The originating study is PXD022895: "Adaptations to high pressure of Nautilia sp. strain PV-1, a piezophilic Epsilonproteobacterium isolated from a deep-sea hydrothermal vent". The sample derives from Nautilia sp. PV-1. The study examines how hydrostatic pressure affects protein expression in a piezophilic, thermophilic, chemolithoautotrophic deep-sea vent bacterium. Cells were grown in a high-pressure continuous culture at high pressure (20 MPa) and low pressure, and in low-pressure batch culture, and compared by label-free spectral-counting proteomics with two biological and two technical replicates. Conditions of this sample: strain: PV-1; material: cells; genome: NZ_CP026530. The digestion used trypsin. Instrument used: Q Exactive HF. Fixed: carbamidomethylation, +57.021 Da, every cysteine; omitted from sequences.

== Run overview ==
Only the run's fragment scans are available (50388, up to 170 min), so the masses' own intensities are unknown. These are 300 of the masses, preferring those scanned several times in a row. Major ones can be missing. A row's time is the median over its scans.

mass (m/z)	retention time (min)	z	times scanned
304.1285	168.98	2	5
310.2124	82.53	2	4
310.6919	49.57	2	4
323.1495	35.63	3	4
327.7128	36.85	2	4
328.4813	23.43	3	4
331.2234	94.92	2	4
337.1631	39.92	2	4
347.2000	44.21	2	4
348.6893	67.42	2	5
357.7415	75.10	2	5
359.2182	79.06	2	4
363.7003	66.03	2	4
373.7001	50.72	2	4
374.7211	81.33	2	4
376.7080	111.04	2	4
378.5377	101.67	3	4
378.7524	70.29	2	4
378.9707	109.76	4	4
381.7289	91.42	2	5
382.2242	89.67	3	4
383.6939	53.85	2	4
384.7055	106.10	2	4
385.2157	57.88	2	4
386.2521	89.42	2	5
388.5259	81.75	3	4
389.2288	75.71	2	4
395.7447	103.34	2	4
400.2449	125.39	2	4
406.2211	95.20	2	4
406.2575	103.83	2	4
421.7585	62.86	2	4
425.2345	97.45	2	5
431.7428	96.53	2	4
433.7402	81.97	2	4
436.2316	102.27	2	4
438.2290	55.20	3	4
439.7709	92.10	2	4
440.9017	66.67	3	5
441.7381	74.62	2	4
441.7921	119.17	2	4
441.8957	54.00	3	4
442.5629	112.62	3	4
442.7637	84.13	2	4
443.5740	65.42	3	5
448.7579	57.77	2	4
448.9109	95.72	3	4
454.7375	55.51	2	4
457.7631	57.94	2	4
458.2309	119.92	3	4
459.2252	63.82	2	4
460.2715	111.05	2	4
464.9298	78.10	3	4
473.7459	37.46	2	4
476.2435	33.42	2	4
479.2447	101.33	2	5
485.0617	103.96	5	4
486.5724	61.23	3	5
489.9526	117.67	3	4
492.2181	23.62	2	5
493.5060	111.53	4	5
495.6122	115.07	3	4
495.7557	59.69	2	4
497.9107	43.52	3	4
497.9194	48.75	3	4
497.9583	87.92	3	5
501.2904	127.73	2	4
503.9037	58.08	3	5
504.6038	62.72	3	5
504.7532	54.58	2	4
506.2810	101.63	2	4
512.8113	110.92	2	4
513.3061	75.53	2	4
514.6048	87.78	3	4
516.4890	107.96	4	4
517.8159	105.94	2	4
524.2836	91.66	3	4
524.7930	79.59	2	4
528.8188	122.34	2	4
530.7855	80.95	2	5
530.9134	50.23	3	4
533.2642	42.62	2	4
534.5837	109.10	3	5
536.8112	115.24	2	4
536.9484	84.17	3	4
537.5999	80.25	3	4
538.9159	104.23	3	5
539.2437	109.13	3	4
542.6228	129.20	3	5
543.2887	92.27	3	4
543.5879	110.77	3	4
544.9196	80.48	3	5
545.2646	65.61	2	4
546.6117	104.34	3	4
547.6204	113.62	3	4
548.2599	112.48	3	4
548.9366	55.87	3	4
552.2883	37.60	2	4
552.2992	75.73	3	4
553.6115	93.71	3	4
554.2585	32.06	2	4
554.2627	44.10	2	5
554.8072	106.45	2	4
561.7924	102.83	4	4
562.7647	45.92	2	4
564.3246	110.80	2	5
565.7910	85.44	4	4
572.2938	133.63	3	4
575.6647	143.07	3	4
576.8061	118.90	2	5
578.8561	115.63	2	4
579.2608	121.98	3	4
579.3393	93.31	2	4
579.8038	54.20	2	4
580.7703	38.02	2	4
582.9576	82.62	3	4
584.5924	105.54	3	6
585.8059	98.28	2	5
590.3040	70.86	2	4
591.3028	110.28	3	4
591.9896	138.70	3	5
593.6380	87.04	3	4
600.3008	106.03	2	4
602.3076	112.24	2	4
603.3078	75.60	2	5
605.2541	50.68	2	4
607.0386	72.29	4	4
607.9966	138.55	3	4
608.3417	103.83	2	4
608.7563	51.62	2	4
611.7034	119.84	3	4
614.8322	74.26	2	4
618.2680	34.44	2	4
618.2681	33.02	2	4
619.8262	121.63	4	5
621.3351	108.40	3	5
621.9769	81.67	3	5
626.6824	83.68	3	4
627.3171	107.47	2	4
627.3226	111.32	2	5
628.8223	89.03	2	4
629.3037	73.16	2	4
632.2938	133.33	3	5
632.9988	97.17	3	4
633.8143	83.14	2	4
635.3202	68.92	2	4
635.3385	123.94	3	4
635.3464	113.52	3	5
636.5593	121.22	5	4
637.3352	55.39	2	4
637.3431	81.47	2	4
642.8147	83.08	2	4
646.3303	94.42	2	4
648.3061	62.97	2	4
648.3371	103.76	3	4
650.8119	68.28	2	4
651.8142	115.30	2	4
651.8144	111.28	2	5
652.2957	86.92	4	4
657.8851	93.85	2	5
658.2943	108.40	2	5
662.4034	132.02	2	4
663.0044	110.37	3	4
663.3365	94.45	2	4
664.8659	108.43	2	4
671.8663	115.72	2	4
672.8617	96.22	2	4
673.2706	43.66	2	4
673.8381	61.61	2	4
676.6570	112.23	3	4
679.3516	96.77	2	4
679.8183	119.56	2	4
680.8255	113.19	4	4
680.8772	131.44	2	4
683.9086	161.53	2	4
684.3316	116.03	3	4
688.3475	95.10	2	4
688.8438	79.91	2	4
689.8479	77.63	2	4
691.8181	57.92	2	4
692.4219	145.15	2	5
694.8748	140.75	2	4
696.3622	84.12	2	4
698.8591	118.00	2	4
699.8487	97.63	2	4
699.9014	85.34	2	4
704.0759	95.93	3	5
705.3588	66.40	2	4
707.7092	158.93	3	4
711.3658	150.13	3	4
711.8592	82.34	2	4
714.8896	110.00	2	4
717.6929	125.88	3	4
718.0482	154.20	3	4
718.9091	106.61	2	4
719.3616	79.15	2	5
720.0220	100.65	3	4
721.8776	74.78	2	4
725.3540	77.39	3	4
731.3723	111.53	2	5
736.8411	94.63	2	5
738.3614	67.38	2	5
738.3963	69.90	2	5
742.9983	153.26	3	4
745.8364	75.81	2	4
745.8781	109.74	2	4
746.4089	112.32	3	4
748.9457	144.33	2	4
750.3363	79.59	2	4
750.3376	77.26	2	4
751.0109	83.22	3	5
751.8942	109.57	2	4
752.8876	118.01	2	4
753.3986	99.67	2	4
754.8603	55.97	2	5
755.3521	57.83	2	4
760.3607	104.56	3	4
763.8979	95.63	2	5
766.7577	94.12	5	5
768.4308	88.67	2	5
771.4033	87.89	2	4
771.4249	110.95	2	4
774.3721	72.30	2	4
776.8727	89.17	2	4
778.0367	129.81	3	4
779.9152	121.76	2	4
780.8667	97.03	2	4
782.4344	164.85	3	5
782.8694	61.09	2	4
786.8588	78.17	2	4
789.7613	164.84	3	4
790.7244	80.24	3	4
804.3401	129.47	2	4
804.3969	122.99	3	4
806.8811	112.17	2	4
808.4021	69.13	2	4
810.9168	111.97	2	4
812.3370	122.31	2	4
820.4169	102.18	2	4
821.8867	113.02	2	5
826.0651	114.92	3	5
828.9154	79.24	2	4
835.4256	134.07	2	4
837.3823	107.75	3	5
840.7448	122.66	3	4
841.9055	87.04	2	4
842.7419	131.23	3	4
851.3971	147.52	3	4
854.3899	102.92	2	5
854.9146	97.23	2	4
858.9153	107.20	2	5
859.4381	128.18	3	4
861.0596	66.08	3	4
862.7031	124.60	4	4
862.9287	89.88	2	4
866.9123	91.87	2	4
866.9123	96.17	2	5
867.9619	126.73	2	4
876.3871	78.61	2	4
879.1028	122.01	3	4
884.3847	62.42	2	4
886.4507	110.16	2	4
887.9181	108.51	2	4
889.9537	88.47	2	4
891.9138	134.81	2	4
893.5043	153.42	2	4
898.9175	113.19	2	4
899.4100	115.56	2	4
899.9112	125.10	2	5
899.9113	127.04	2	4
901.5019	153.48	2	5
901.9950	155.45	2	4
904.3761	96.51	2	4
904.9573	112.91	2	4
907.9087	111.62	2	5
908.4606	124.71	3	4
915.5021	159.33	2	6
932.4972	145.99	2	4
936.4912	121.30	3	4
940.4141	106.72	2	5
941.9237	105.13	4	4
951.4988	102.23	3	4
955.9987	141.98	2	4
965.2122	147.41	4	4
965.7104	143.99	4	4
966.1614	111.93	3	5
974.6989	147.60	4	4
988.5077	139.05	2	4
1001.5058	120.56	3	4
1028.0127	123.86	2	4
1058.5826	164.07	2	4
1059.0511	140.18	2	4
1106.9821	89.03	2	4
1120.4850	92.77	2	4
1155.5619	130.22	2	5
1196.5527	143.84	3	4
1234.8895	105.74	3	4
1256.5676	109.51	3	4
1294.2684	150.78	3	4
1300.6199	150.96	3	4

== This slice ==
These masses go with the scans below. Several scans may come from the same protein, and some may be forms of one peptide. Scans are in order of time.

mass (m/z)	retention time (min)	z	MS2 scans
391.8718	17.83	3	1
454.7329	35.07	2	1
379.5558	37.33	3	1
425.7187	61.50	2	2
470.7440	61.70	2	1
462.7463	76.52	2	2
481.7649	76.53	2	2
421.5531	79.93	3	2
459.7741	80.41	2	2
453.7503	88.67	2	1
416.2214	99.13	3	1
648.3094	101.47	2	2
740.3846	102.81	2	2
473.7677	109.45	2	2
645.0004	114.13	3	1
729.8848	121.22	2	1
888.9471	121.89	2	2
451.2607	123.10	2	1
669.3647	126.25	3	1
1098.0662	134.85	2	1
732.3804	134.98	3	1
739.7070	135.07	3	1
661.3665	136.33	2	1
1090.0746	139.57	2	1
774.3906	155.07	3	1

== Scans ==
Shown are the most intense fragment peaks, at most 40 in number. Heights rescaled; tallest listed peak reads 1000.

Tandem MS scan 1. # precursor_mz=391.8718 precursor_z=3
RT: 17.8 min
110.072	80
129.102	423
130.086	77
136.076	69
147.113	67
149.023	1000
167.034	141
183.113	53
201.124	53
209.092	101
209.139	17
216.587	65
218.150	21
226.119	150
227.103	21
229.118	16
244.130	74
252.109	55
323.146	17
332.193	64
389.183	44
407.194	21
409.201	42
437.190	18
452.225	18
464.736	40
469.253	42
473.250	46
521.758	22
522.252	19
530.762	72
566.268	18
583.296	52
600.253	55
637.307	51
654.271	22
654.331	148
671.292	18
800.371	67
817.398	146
Ranked matches: {"IDKYANHNAK": "almost certain, 99%"}
Marked peaks: 147.11 -> y1 | 218.15 -> y2 | 332.19 -> y3 | 469.25 -> y4 | 583.30 -> y5 | 654.33 -> y6 | 817.40 -> y7 | 409.20 -> y7^2 | 473.25 -> y8^2 | 530.76 -> y9^2 | 229.12 -> b2 | 129.10 -> y1-H2O | 130.09 -> y1-NH3 | 452.23 -> y4-NH3 | 566.27 -> y5-NH3 | 637.31 -> y6-NH3 | 800.37 -> y7-NH3 | 464.74 -> y8-NH3^2 | 521.76 -> y9-H2O^2 | 522.25 -> y9-NH3^2 | 201.12 -> a2 | 323.15 -> int. ANH | 407.19 -> int. DKY | 437.19 -> int. ANHN | 110.07 -> immonium H | 136.08 -> immonium Y

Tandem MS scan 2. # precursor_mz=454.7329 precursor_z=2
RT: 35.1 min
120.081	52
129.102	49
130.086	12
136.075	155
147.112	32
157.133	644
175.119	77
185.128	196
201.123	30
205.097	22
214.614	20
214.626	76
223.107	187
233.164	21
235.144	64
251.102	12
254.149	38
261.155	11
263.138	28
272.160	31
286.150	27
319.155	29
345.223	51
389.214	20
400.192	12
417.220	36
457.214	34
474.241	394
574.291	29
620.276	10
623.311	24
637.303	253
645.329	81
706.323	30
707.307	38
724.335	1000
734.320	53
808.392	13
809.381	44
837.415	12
Ranked matches: {"ALSYGNQR": "almost certain, 99%"}
Marked peaks: 175.12 -> y1 | 417.22 -> y3 | 474.24 -> y4 | 637.30 -> y5 | 319.16 -> y5^2 | 724.34 -> y6 | 837.42 -> y7 | 185.13 -> b2 | 272.16 -> b3 | 286.15 -> y2-NH3 | 400.19 -> y3-NH3 | 457.21 -> y4-NH3 | 620.28 -> y5-NH3 | 706.32 -> y6-H2O | 707.31 -> y6-NH3 | 254.15 -> b3-H2O | 157.13 -> a2 | 201.12 -> int. LS | 223.11 -> int. SY-CO | 251.10 -> int. SY | 136.08 -> immonium Y
Probably mixed in: VYAGGDAVR (2+), giving 263.14 -> b2 | 345.22 -> y3 | 574.29 -> y6 | 645.33 -> y7 | 808.39 -> y8

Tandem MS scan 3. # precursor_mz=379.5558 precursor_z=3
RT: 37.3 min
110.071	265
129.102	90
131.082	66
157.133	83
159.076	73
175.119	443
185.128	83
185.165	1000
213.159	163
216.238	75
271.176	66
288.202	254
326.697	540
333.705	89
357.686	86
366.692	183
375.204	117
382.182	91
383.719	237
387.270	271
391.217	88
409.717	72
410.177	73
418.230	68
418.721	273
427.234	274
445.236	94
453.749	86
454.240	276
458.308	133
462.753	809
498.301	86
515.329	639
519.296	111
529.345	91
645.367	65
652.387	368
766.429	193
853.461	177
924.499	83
Ranked matches: {"VIASNHQVIR": "almost certain, 99%"}
Marked peaks: 175.12 -> y1 | 288.20 -> y2 | 387.27 -> y3 | 515.33 -> y4 | 652.39 -> y5 | 326.70 -> y5^2 | 766.43 -> y6 | 383.72 -> y6^2 | 853.46 -> y7 | 427.23 -> y7^2 | 924.50 -> y8 | 462.75 -> y8^2 | 519.30 -> y9^2 | 213.16 -> b2 | 271.18 -> y2-NH3 | 498.30 -> y4-NH3 | 375.20 -> y6-NH3^2 | 418.23 -> y7-H2O^2 | 418.72 -> y7-NH3^2 | 453.75 -> y8-H2O^2 | 454.24 -> y8-NH3^2 | 366.69 -> b7-H2O^2 | 185.17 -> a2 | 131.08 -> int. AS-CO | 157.13 -> int. IA-CO | 159.08 -> int. AS | 185.13 -> int. IA | 410.18 -> int. ASNH | 110.07 -> immonium H

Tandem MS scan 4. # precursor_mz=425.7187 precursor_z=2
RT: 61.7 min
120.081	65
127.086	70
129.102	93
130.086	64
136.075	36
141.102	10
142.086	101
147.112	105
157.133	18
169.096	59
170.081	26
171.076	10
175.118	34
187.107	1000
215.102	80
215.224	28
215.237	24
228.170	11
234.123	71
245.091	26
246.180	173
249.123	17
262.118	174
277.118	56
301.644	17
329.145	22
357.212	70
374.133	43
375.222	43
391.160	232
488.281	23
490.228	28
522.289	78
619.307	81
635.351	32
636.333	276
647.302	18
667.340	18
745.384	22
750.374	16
Ranked matches: {"DVNFEVK": "highly likely, 90%"}
Marked peaks: 147.11 -> y1 | 246.18 -> y2 | 375.22 -> y3 | 522.29 -> y4 | 636.33 -> y5 | 215.10 -> b2 | 329.15 -> b3 | 129.10 -> y1-H2O | 130.09 -> y1-NH3 | 228.17 -> y2-H2O | 357.21 -> y3-H2O | 619.31 -> y5-NH3 | 187.11 -> a2 | 234.12 -> int. NF-CO | 249.12 -> int. FE-CO | 262.12 -> int. NF | 277.12 -> int. FE | 391.16 -> int. NFE | 490.23 -> int. VNFE | 120.08 -> immonium F

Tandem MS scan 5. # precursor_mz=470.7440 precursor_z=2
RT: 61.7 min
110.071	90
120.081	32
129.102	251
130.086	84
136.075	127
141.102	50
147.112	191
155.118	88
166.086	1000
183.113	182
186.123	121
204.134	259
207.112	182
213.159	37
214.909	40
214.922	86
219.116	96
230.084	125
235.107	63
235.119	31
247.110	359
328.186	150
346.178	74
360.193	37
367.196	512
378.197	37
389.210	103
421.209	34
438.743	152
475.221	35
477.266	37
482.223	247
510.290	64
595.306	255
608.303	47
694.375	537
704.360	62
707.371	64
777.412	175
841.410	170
Ranked matches: {"VM[Oxidation]VLDYGK": "almost certain, 99%"}
Marked peaks: 147.11 -> y1 | 204.13 -> y2 | 367.20 -> y3 | 482.22 -> y4 | 595.31 -> y5 | 694.38 -> y6 | 841.41 -> y7 | 421.21 -> y7^2 | 247.11 -> b2 | 346.18 -> b3 | 129.10 -> y1-H2O | 130.09 -> y1-NH3 | 186.12 -> y2-H2O | 777.41 -> y7-CH4SO | 389.21 -> y7-CH4SO^2 | 183.11 -> b2-CH4SO | 510.29 -> b5-CH4SO | 219.12 -> a2 | 438.74 -> precursor-CH4SO^2 | 213.16 -> int. VL | 328.19 -> int. VLD | 360.19 -> int. M[Oxidation]VL | 475.22 -> int. M[Oxidation]VLD | 136.08 -> immonium Y
Probably mixed in: SFVMVSSGK (2+), giving 235.11 -> b2 | 378.20 -> y4 | 477.27 -> y5 | 608.30 -> y6 | 707.37 -> y7

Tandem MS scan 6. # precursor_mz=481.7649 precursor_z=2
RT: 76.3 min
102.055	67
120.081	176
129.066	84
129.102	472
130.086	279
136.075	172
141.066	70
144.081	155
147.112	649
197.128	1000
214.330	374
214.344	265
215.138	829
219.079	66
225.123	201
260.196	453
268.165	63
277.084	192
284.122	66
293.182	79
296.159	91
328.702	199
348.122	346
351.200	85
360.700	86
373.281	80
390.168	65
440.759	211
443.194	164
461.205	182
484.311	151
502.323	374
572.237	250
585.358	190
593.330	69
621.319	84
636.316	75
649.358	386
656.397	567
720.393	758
Ranked matches: {"ELAM[Oxidation]EILK": "almost certain, 99%"}
Marked peaks: 147.11 -> y1 | 260.20 -> y2 | 373.28 -> y3 | 502.32 -> y4 | 649.36 -> y5 | 720.39 -> y6 | 360.70 -> y6^2 | 461.21 -> b4 | 129.10 -> y1-H2O | 130.09 -> y1-NH3 | 484.31 -> y4-H2O | 585.36 -> y5-CH4SO | 656.40 -> y6-CH4SO | 328.70 -> y6-CH4SO^2 | 225.12 -> b2-H2O | 296.16 -> b3-H2O | 443.19 -> b4-H2O | 572.24 -> b5-H2O | 102.06 -> a1 | 215.14 -> a2 | 219.08 -> int. AM[Oxidation] | 277.08 -> int. M[Oxidation]E | 348.12 -> int. AM[Oxidation]E | 390.17 -> int. M[Oxidation]EI

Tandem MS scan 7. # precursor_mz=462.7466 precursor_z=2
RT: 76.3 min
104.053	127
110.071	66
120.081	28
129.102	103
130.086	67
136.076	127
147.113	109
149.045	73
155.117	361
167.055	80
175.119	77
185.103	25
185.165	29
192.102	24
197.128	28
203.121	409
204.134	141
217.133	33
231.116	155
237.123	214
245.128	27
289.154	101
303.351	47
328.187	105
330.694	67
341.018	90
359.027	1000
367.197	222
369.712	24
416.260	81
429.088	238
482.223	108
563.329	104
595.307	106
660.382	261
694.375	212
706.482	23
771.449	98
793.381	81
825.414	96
Against scan 5, this peptide measures about 15.99 Da lighter. The peaks in common include scan 5's y1, y2, y3, y4, y5 and y6. Moved by the same mass: scan 5's b2 to 231.12, y7 to 825.41.
Ranked matches: {"VMVLDYGK": "almost certain, 99%"}
Marked peaks: 147.11 -> y1 | 204.13 -> y2 | 367.20 -> y3 | 482.22 -> y4 | 595.31 -> y5 | 694.38 -> y6 | 825.41 -> y7 | 231.12 -> b2 | 129.10 -> y1-H2O | 130.09 -> y1-NH3 | 289.15 -> y5-H2O^2 | 203.12 -> a2 | 328.19 -> int. VLD | 104.05 -> immonium M | 136.08 -> immonium Y

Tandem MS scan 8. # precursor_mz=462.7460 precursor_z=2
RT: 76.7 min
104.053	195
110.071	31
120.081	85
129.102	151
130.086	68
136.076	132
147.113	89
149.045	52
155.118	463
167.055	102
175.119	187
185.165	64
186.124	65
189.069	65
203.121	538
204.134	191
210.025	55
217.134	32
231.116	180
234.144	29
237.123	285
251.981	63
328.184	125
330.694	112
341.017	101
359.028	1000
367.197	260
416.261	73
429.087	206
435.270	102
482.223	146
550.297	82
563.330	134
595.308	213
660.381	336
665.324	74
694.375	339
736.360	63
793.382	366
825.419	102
The same precursor as scan 7 and at about the same time. Recurring here: scan 7's b2, y1, y2, y3, y4, y5, y6 and y7.
Ranked matches: {"VMVLDYGK": "almost certain, 99%"}
Marked peaks: 147.11 -> y1 | 204.13 -> y2 | 367.20 -> y3 | 482.22 -> y4 | 595.31 -> y5 | 694.38 -> y6 | 825.42 -> y7 | 231.12 -> b2 | 129.10 -> y1-H2O | 130.09 -> y1-NH3 | 186.12 -> y2-H2O | 203.12 -> a2 | 328.18 -> int. VLD | 104.05 -> immonium M | 136.08 -> immonium Y

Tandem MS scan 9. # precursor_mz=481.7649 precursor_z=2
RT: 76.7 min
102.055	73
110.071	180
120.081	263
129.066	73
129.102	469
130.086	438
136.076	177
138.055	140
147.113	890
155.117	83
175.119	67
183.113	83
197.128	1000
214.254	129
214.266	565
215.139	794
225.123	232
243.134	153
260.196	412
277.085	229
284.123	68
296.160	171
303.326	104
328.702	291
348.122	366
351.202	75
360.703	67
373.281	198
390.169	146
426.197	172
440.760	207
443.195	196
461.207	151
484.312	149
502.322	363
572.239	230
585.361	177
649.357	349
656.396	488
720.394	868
The same precursor as scan 6 and at about the same time. Recurring here: scan 6's b4, y1, y2, y3, y4, y5, y6 and y6^2.
Ranked matches: {"ELAM[Oxidation]EILK": "almost certain, 99%"}
Marked peaks: 147.11 -> y1 | 260.20 -> y2 | 373.28 -> y3 | 502.32 -> y4 | 649.36 -> y5 | 720.39 -> y6 | 360.70 -> y6^2 | 243.13 -> b2 | 461.21 -> b4 | 129.10 -> y1-H2O | 130.09 -> y1-NH3 | 484.31 -> y4-H2O | 585.36 -> y5-CH4SO | 656.40 -> y6-CH4SO | 328.70 -> y6-CH4SO^2 | 225.12 -> b2-H2O | 296.16 -> b3-H2O | 443.20 -> b4-H2O | 572.24 -> b5-H2O | 102.06 -> a1 | 215.14 -> a2 | 277.09 -> int. M[Oxidation]E | 348.12 -> int. AM[Oxidation]E | 390.17 -> int. M[Oxidation]EI

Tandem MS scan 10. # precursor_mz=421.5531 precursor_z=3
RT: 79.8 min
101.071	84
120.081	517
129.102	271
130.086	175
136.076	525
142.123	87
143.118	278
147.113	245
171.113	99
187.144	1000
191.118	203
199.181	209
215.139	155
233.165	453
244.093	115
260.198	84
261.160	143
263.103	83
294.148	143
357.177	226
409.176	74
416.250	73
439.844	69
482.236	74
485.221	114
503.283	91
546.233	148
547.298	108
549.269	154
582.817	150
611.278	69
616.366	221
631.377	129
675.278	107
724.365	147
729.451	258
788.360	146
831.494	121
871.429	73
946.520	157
Ranked matches: {"TILFIEHDM[Oxidation]K": "almost certain, 99%"}
Marked peaks: 147.11 -> y1 | 294.15 -> y2 | 409.18 -> y3 | 546.23 -> y4 | 675.28 -> y5 | 788.36 -> y6 | 215.14 -> b2 | 129.10 -> y1-H2O | 130.09 -> y1-NH3 | 482.24 -> y4-CH4SO | 611.28 -> y5-CH4SO | 724.37 -> y6-CH4SO | 871.43 -> y7-CH4SO | 187.14 -> a2 | 503.28 -> int. LFIE | 120.08 -> immonium F

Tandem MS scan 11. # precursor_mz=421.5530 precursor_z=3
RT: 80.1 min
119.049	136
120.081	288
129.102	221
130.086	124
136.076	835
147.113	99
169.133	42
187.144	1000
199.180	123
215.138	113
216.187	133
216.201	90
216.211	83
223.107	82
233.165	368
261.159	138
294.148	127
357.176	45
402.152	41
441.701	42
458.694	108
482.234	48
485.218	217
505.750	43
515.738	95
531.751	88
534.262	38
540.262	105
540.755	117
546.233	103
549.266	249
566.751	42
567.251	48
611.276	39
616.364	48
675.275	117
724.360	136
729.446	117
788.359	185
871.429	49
Same precursor as scan 10 and at about the same time. Recurring here: scan 10's b2, y1, y2, y4, y5 and y6.
Ranked matches: {"TILFIEHDM[Oxidation]K": "almost certain, 99%"}
Marked peaks: 147.11 -> y1 | 294.15 -> y2 | 546.23 -> y4 | 675.28 -> y5 | 788.36 -> y6 | 215.14 -> b2 | 129.10 -> y1-H2O | 130.09 -> y1-NH3 | 482.23 -> y4-CH4SO | 611.28 -> y5-CH4SO | 724.36 -> y6-CH4SO | 871.43 -> y7-CH4SO | 187.14 -> a2 | 120.08 -> immonium F

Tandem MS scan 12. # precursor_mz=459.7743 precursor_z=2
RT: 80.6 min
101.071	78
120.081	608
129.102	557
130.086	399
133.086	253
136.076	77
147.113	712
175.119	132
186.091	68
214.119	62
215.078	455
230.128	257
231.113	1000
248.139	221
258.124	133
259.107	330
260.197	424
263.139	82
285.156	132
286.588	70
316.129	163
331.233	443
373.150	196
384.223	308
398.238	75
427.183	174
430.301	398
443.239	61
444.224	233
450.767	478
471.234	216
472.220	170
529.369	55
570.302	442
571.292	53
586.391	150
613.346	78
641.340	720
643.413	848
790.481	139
Ranked matches: {"QFGGVVAIK": "almost certain, 99%"}
Marked peaks: 147.11 -> y1 | 260.20 -> y2 | 331.23 -> y3 | 430.30 -> y4 | 529.37 -> y5 | 586.39 -> y6 | 643.41 -> y7 | 790.48 -> y8 | 129.10 -> y1-H2O | 130.09 -> y1-NH3 | 258.12 -> b2-H2O | 259.11 -> b2-NH3 | 316.13 -> b3-NH3 | 373.15 -> b4-NH3 | 471.23 -> b5-H2O | 472.22 -> b5-NH3 | 570.30 -> b6-H2O | 571.29 -> b6-NH3 | 641.34 -> b7-H2O | 101.07 -> a1 | 248.14 -> a2 | 450.77 -> precursor-H2O^2 | 214.12 -> int. GGV | 120.08 -> immonium F

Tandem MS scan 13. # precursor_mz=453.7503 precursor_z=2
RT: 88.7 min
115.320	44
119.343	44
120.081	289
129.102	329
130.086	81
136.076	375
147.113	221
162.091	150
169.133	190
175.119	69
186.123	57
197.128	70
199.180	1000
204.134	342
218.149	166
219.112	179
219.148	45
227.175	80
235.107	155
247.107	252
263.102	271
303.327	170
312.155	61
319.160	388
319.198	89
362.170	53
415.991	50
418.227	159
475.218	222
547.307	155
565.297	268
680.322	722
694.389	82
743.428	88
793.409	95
Ranked matches: {"LIDFVDGK": "almost certain, 99%"}
Marked peaks: 147.11 -> y1 | 204.13 -> y2 | 319.16 -> y3 | 418.23 -> y4 | 565.30 -> y5 | 680.32 -> y6 | 793.41 -> y7 | 227.18 -> b2 | 129.10 -> y1-H2O | 130.09 -> y1-NH3 | 186.12 -> y2-H2O | 199.18 -> a2 | 235.11 -> int. DF-CO | 263.10 -> int. DF | 362.17 -> int. DFV | 120.08 -> immonium F

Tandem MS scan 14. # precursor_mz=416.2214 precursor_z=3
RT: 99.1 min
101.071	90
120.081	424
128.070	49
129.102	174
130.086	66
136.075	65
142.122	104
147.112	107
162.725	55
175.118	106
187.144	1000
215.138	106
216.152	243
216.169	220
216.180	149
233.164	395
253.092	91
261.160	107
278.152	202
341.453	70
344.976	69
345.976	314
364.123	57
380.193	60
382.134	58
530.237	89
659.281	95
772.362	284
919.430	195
Compared with scan 11, this peptide measures about 15.99 Da lighter. The peaks in common include that scan's b2 and y1. Shifted by that mass: scan 11's y2 to 278.15, y4 to 530.24, y5 to 659.28, y6 to 772.36.
Ranked matches: {"TILFIEHDMK": "almost certain, 99%"}
Marked peaks: 147.11 -> y1 | 278.15 -> y2 | 530.24 -> y4 | 659.28 -> y5 | 772.36 -> y6 | 919.43 -> y7 | 215.14 -> b2 | 129.10 -> y1-H2O | 130.09 -> y1-NH3 | 187.14 -> a2 | 233.16 -> int. LF-CO | 253.09 -> int. HD | 261.16 -> int. LF | 364.12 -> int. EHD-H2O | 380.19 -> int. IEH | 382.13 -> int. EHD | 120.08 -> immonium F

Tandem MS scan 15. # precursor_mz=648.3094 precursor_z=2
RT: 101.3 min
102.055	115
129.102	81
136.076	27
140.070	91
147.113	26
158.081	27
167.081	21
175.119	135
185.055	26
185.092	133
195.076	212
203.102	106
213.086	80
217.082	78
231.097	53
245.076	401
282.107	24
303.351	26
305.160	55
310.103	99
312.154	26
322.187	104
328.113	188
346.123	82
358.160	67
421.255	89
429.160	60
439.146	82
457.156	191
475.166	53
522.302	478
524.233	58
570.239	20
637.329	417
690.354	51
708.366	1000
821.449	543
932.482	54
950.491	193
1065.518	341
Ranked matches: {"ETDELADTVFR": "almost certain, 99%"}
Marked peaks: 175.12 -> y1 | 322.19 -> y2 | 421.26 -> y3 | 522.30 -> y4 | 637.33 -> y5 | 708.37 -> y6 | 821.45 -> y7 | 950.49 -> y8 | 1065.52 -> y9 | 231.10 -> b2 | 346.12 -> b3 | 475.17 -> b4 | 305.16 -> y2-NH3 | 690.35 -> y6-H2O | 932.48 -> y8-H2O | 213.09 -> b2-H2O | 328.11 -> b3-H2O | 457.16 -> b4-H2O | 570.24 -> b5-H2O | 102.06 -> a1 | 203.10 -> a2 | 217.08 -> int. TD | 245.08 -> int. DE | 358.16 -> int. DEL

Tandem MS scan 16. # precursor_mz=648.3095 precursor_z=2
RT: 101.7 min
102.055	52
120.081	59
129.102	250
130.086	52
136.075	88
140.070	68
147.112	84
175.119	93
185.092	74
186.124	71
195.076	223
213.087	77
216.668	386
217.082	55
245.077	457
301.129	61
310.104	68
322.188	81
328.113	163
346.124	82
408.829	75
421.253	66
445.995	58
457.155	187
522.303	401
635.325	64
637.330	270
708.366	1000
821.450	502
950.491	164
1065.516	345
The same precursor as scan 15 and at about the same time. Shared peaks include that scan's y2, y3, y4, y5, y6, y7, y8 and y9.
Ranked matches: {"ETDELADTVFR": "almost certain, 99%"}
Marked peaks: 175.12 -> y1 | 322.19 -> y2 | 421.25 -> y3 | 522.30 -> y4 | 637.33 -> y5 | 708.37 -> y6 | 821.45 -> y7 | 950.49 -> y8 | 1065.52 -> y9 | 346.12 -> b3 | 213.09 -> b2-H2O | 328.11 -> b3-H2O | 457.16 -> b4-H2O | 102.06 -> a1 | 217.08 -> int. TD | 245.08 -> int. DE | 120.08 -> immonium F

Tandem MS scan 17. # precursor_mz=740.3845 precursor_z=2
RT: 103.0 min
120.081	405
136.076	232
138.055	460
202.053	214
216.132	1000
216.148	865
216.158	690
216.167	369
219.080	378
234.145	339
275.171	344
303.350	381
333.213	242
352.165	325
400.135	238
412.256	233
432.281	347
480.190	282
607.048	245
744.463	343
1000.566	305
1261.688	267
Ranked matches: {"AM[Oxidation]NFANAAAAVVVSK": "highly likely, 90%"}
Marked peaks: 234.15 -> y2 | 333.21 -> y3 | 432.28 -> y4 | 744.46 -> y8 | 1000.57 -> y11 | 1261.69 -> y13 | 219.08 -> b2 | 480.19 -> b4 | 216.13 -> y2-H2O | 120.08 -> immonium F

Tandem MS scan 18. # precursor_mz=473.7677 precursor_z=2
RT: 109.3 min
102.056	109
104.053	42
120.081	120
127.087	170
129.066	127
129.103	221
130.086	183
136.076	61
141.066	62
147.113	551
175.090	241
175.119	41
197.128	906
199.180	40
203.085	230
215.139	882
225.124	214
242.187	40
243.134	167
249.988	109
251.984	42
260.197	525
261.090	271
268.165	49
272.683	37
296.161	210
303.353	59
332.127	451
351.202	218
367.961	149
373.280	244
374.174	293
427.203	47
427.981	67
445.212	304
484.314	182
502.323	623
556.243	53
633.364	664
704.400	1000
Relative to scan 6, this peptide measures about 15.99 Da lighter. Shared peaks include that scan's y1, y2, y3 and y4. Shifted by that mass: that scan's b4 to 445.21, y5 to 633.36, y6 to 704.40.
Ranked matches: {"ELAMEILK": "almost certain, 99%"}
Marked peaks: 147.11 -> y1 | 260.20 -> y2 | 373.28 -> y3 | 502.32 -> y4 | 633.36 -> y5 | 704.40 -> y6 | 243.13 -> b2 | 445.21 -> b4 | 129.10 -> y1-H2O | 130.09 -> y1-NH3 | 242.19 -> y2-H2O | 484.31 -> y4-H2O | 225.12 -> b2-H2O | 296.16 -> b3-H2O | 427.20 -> b4-H2O | 556.24 -> b5-H2O | 102.06 -> a1 | 215.14 -> a2 | 175.09 -> int. AM-CO | 203.09 -> int. AM | 261.09 -> int. ME | 332.13 -> int. AME | 374.17 -> int. MEI | 104.05 -> immonium M

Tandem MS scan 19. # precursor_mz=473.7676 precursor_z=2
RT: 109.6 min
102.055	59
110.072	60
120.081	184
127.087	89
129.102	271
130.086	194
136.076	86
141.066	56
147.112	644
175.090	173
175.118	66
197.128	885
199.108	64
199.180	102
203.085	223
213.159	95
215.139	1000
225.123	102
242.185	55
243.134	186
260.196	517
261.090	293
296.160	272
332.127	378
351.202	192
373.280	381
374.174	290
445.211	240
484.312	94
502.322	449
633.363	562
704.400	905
Same precursor as scan 18 and at about the same time. Recurring here: scan 18's b2, b4, y1, y2, y3, y4, y5 and y6.
Ranked matches: {"ELAMEILK": "almost certain, 99%"}
Marked peaks: 147.11 -> y1 | 260.20 -> y2 | 373.28 -> y3 | 502.32 -> y4 | 633.36 -> y5 | 704.40 -> y6 | 243.13 -> b2 | 445.21 -> b4 | 129.10 -> y1-H2O | 130.09 -> y1-NH3 | 242.19 -> y2-H2O | 484.31 -> y4-H2O | 225.12 -> b2-H2O | 296.16 -> b3-H2O | 102.06 -> a1 | 215.14 -> a2 | 175.09 -> int. AM-CO | 203.09 -> int. AM | 261.09 -> int. ME | 332.13 -> int. AME | 374.17 -> int. MEI

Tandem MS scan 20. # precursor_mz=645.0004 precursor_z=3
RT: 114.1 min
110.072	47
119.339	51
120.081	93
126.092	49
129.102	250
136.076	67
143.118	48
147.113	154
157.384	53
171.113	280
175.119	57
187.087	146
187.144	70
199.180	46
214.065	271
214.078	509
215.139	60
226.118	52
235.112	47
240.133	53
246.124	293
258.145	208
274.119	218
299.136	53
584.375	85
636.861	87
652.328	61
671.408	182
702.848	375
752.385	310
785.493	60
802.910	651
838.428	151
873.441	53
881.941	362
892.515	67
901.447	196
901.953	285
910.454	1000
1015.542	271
Ranked matches: {"IGSATVTLEEIEETERR": "almost certain, 99%"}
Marked peaks: 175.12 -> y1 | 652.33 -> y10^2 | 702.85 -> y11^2 | 752.39 -> y12^2 | 802.91 -> y13^2 | 838.43 -> y14^2 | 881.94 -> y15^2 | 910.45 -> y16^2 | 171.11 -> b2 | 258.15 -> b3 | 901.45 -> y16-H2O^2 | 240.13 -> b3-H2O | 143.12 -> a2 | 187.14 -> int. TL-CO | 215.14 -> int. TL | 901.95 -> y16-H2O^2 isotope

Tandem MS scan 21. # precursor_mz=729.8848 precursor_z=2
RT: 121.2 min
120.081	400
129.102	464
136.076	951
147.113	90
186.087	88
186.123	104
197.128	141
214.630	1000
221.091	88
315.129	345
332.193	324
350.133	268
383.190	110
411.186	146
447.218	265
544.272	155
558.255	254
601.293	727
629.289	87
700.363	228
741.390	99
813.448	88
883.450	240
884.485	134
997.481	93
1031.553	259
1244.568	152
Ranked matches: {"QGEIFALVGPN[Deamidated]GAGK": "almost certain, 99%"}
Marked peaks: 147.11 -> y1 | 332.19 -> y4 | 447.22 -> y5 | 544.27 -> y6 | 601.29 -> y7 | 700.36 -> y8 | 813.45 -> y9 | 884.49 -> y10 | 1031.55 -> y11 | 186.09 -> b2 | 315.13 -> b3 | 129.10 -> y1-H2O | 186.12 -> y2-H2O | 411.19 -> b4-NH3 | 558.26 -> b5-NH3 | 629.29 -> b6-NH3 | 741.39 -> b7-H2O | 120.08 -> immonium F

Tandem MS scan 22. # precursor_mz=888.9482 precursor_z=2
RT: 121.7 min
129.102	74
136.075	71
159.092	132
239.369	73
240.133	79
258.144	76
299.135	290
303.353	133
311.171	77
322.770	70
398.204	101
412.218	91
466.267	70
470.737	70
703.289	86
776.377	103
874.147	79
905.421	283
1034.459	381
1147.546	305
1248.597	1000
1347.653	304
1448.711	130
Ranked matches: {"IGSATVTLEEIEETER": "almost certain, 99%"}
Marked peaks: 776.38 -> y6 | 905.42 -> y7 | 1034.46 -> y8 | 1147.55 -> y9 | 1248.60 -> y10 | 1347.65 -> y11 | 1448.71 -> y12 | 258.14 -> b3 | 240.13 -> b3-H2O | 311.17 -> b4-H2O | 412.22 -> b5-H2O

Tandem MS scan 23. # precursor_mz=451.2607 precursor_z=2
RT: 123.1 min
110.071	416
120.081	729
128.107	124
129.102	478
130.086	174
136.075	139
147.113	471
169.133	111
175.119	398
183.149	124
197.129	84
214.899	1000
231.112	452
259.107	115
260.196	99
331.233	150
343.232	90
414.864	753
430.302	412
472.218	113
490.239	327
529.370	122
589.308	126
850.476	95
Relative to scan 12, this peptide measures about 17.03 Da lighter. The peaks in common include that scan's y1, y2, y3, y4 and y5.
Ranked matches: {"[Gln->pyro-Glu]-QFGGVVAIK": "almost certain, 98%"}
Marked peaks: 147.11 -> y1 | 260.20 -> y2 | 331.23 -> y3 | 430.30 -> y4 | 529.37 -> y5 | 259.11 -> b2 | 472.22 -> b5 | 129.10 -> y1-H2O | 130.09 -> y1-NH3 | 231.11 -> a2 | 120.08 -> immonium F

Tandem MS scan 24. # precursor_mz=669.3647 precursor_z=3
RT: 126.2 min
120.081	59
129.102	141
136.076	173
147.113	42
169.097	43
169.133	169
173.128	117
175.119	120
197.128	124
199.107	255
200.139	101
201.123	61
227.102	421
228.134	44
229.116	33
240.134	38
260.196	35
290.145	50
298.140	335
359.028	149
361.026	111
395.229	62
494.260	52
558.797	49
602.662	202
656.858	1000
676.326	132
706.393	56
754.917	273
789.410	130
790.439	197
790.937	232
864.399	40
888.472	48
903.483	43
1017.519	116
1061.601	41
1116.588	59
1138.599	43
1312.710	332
Ranked matches: {"ISPEAPVPVVEVIKEEDR": "almost certain, 99%"}
Marked peaks: 175.12 -> y1 | 290.15 -> y2 | 676.33 -> y5 | 789.41 -> y6 | 888.47 -> y7 | 1017.52 -> y8 | 1116.59 -> y9 | 558.80 -> y9^2 | 1312.71 -> y11 | 656.86 -> y11^2 | 706.39 -> y12^2 | 754.92 -> y13^2 | 790.44 -> y14^2 | 903.48 -> y16^2 | 602.66 -> y16^3 | 201.12 -> b2 | 173.13 -> a2 | 169.10 -> int. AP | 169.13 -> int. PV-CO | 197.13 -> int. PV | 199.11 -> int. PE-CO | 227.10 -> int. PE | 229.12 -> int. VE | 298.14 -> int. PEA | 494.26 -> int. PEAPV | 790.94 -> y14^2 isotope

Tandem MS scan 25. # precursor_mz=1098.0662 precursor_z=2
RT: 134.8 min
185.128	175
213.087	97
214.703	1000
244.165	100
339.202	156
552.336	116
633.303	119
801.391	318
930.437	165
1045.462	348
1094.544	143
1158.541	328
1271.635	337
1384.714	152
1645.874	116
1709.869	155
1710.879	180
Ranked matches: {"ALATEPDLLLLDEPAAGM[Oxidation]NPK": "almost certain, 99%"}
Marked peaks: 244.17 -> y2 | 633.30 -> y6 | 801.39 -> y8 | 930.44 -> y9 | 1045.46 -> y10 | 1158.54 -> y11 | 1271.64 -> y12 | 1384.71 -> y13 | 1709.87 -> y16 | 185.13 -> b2 | 1094.54 -> y11-CH4SO | 1645.87 -> y16-CH4SO | 339.20 -> b4-H2O | 213.09 -> int. PD | 552.34 -> int. PDLLL | 1710.88 -> y16 isotope

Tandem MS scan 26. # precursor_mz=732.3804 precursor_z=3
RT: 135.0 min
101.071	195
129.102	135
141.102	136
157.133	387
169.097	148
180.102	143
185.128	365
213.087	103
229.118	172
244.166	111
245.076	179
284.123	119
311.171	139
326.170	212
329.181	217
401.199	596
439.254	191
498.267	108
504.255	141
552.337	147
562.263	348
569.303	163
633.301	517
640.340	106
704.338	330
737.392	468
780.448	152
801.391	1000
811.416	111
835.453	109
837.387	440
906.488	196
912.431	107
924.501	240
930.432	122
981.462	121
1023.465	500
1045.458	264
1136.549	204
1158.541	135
The same neutral mass as scan 25, in a different charge state and at about the same time. Shared peaks include that scan's b2, y2, y6, y8, y9, y10 and y11.
Ranked matches: {"ALATEPDLLLLDEPAAGM[Oxidation]NPK": "almost certain, 99%"}
Marked peaks: 244.17 -> y2 | 562.26 -> y5 | 633.30 -> y6 | 704.34 -> y7 | 801.39 -> y8 | 401.20 -> y8^2 | 930.43 -> y9 | 1045.46 -> y10 | 1158.54 -> y11 | 185.13 -> b2 | 811.42 -> b8 | 924.50 -> b9 | 129.10 -> y1-H2O | 498.27 -> y5-CH4SO | 569.30 -> y6-CH4SO | 640.34 -> y7-CH4SO | 737.39 -> y8-CH4SO | 981.46 -> y10-CH4SO | 906.49 -> b9-H2O | 157.13 -> a2 | 141.10 -> int. PA-CO | 169.10 -> int. PA | 213.09 -> int. PD | 229.12 -> int. DL | 245.08 -> int. DE | 326.17 -> int. PDL | 439.25 -> int. PDLL | 552.34 -> int. PDLLL

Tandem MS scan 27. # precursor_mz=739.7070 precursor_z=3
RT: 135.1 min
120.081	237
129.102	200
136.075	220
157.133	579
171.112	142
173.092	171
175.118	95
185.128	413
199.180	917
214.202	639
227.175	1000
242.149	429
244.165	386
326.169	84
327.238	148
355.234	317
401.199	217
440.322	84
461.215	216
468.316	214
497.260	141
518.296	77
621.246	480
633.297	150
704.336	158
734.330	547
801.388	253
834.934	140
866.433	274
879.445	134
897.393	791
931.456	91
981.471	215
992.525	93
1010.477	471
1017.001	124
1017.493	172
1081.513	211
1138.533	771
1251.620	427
Ranked matches: {"ALATEPDLLLLDEPAAGM[Oxidation]NPK with a sodium ion in place of a proton (+21.982 Da); the site is not settled": "about even, 40%"}
Marked peaks: 244.17 -> y2 | 633.30 -> y6 | 704.34 -> y7 | 801.39 -> y8 | 401.20 -> y8^2 | 866.43 -> y16^2 | 981.47 -> y18^2 | 1017.00 -> y19^2 | 185.13 -> b2 | 129.10 -> y1-H2O | 157.13 -> a2 | 326.17 -> int. PDL

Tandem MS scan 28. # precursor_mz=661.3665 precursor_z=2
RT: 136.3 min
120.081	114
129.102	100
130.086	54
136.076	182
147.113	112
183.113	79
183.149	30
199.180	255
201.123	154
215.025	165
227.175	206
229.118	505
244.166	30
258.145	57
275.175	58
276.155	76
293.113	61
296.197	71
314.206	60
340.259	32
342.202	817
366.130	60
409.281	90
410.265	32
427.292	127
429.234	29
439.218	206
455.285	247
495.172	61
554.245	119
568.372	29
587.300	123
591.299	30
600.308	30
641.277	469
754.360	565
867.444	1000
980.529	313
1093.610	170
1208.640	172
Ranked matches: {"IDLILLSDYEK": "almost certain, 99%"}
Marked peaks: 147.11 -> y1 | 276.16 -> y2 | 439.22 -> y3 | 554.25 -> y4 | 641.28 -> y5 | 754.36 -> y6 | 867.44 -> y7 | 980.53 -> y8 | 1093.61 -> y9 | 1208.64 -> y10 | 229.12 -> b2 | 342.20 -> b3 | 455.29 -> b4 | 568.37 -> b5 | 129.10 -> y1-H2O | 130.09 -> y1-NH3 | 258.15 -> y2-H2O | 201.12 -> a2 | 314.21 -> a3 | 427.29 -> a4 | 199.18 -> int. LI-CO | 227.18 -> int. LI | 293.11 -> int. YE | 340.26 -> int. LIL | 366.13 -> int. SDY | 429.23 -> int. LLSD | 495.17 -> int. SDYE | 136.08 -> immonium Y

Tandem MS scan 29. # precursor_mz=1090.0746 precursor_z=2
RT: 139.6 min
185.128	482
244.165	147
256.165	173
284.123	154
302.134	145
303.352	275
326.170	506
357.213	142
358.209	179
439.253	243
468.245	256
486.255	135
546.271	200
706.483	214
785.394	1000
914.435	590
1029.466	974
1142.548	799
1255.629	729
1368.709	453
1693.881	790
Compared with scan 25, the neutral mass is about 15.98 Da lighter. Recurring here: scan 25's b2 and y2. Moved by the same mass: scan 25's y8 to 785.39, y9 to 914.44, y10 to 1029.47, y11 to 1142.55, y12 to 1255.63.
Ranked matches: {"ALATEPDLLLLDEPAAGMNPK": "almost certain, 99%"}
Marked peaks: 244.17 -> y2 | 358.21 -> y3 | 546.27 -> y5 | 785.39 -> y8 | 914.44 -> y9 | 1029.47 -> y10 | 1142.55 -> y11 | 1255.63 -> y12 | 1368.71 -> y13 | 1693.88 -> y16 | 185.13 -> b2 | 256.17 -> b3 | 357.21 -> b4 | 486.26 -> b5 | 468.25 -> b5-H2O | 284.12 -> int. ATE-H2O | 302.13 -> int. ATE | 326.17 -> int. PDL | 439.25 -> int. PDLL

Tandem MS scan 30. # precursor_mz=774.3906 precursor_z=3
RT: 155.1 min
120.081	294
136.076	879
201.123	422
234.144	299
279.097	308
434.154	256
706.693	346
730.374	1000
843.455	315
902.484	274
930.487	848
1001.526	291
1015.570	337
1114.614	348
Ranked matches: {"EVYDVTGAGDTVLASLGYYLSK": "highly likely, 90%"}
Marked peaks: 234.14 -> y2 | 730.37 -> y6 | 843.46 -> y7 | 930.49 -> y8 | 1001.53 -> y9 | 1114.61 -> y10 | 201.12 -> a2 | 279.10 -> int. YD | 136.08 -> immonium Y

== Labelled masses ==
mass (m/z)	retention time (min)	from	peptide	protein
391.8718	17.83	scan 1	IDKYANHNAK	Abc transport system ATP-binding protein (B9L7M5)
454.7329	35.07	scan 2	ALSYGNQR	Abc transport system ATP-binding protein (B9L7M5)
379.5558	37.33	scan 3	VIASNHQVIR	hldE
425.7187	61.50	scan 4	DVNFEVK	Abc transport system ATP-binding protein (B9L7M5)
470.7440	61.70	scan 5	VM[Oxidation]VLDYGK	Abc transport system ATP-binding protein (B9L7M5)
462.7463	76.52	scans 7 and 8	VMVLDYGK	Abc transport system ATP-binding protein (B9L7M5)
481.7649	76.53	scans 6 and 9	ELAM[Oxidation]EILK	Abc transport system ATP-binding protein (B9L7M5)
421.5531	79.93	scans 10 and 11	TILFIEHDM[Oxidation]K	Abc transport system ATP-binding protein (B9L7M5)
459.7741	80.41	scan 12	QFGGVVAIK	Abc transport system ATP-binding protein (B9L7M5)
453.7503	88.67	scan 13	LIDFVDGK	hldE
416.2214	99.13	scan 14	TILFIEHDMK	Abc transport system ATP-binding protein (B9L7M5)
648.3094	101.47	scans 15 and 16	ETDELADTVFR	Abc transport system ATP-binding protein (B9L7M5)
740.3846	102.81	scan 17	AM[Oxidation]NFANAAAAVVVSK	hldE
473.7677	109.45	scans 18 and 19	ELAMEILK	Abc transport system ATP-binding protein (B9L7M5)
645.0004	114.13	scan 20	IGSATVTLEEIEETERR	hldE
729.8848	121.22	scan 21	QGEIFALVGPN[Deamidated]GAGK	Abc transport system ATP-binding protein (B9L7M5)
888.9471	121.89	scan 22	IGSATVTLEEIEETER	hldE
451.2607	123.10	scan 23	[Gln->pyro-Glu]-QFGGVVAIK	Abc transport system ATP-binding protein (B9L7M5)
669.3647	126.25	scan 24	ISPEAPVPVVEVIKEEDR	hldE
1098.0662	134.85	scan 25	ALATEPDLLLLDEPAAGM[Oxidation]NPK	Abc transport system ATP-binding protein (B9L7M5)
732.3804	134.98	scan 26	ALATEPDLLLLDEPAAGM[Oxidation]NPK	Abc transport system ATP-binding protein (B9L7M5)
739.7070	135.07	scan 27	ALATEPDLLLLDEPAAGM[Oxidation]NPK with a sodium ion in place of a proton (+21.982 Da); the site is not settled (only a guess)	Abc transport system ATP-binding protein (B9L7M5), if the peptide is right
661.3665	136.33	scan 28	IDLILLSDYEK	hldE
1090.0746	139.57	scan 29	ALATEPDLLLLDEPAAGMNPK	Abc transport system ATP-binding protein (B9L7M5)
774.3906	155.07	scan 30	EVYDVTGAGDTVLASLGYYLSK	hldE

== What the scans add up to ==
- Scans 1, 2, 4, 5, 6, 7, 8, 9, 10, 11, 12, 14, 15, 16, 18, 19, 21, 23, 25, 26 and 29: 10 peptides of Abc transport system ATP-binding protein (NAMH_0209, B9L7M5, Nautilia profundicola). These scans cover residues 10-40, 128-135, 139-156, 163-194, 202-211 and 220-227 of its 255 residues. Scan 27 may belong here too.
- Scans 3, 13, 17, 20, 22, 24, 28 and 30: 8 peptides of Bifunctional protein HldE (hldE, B9L6V2, Nautilia profundicola). These scans cover residues 21-38, 97-106, 134-144, 245-266, 273-304 and 442-449 of its 462 residues.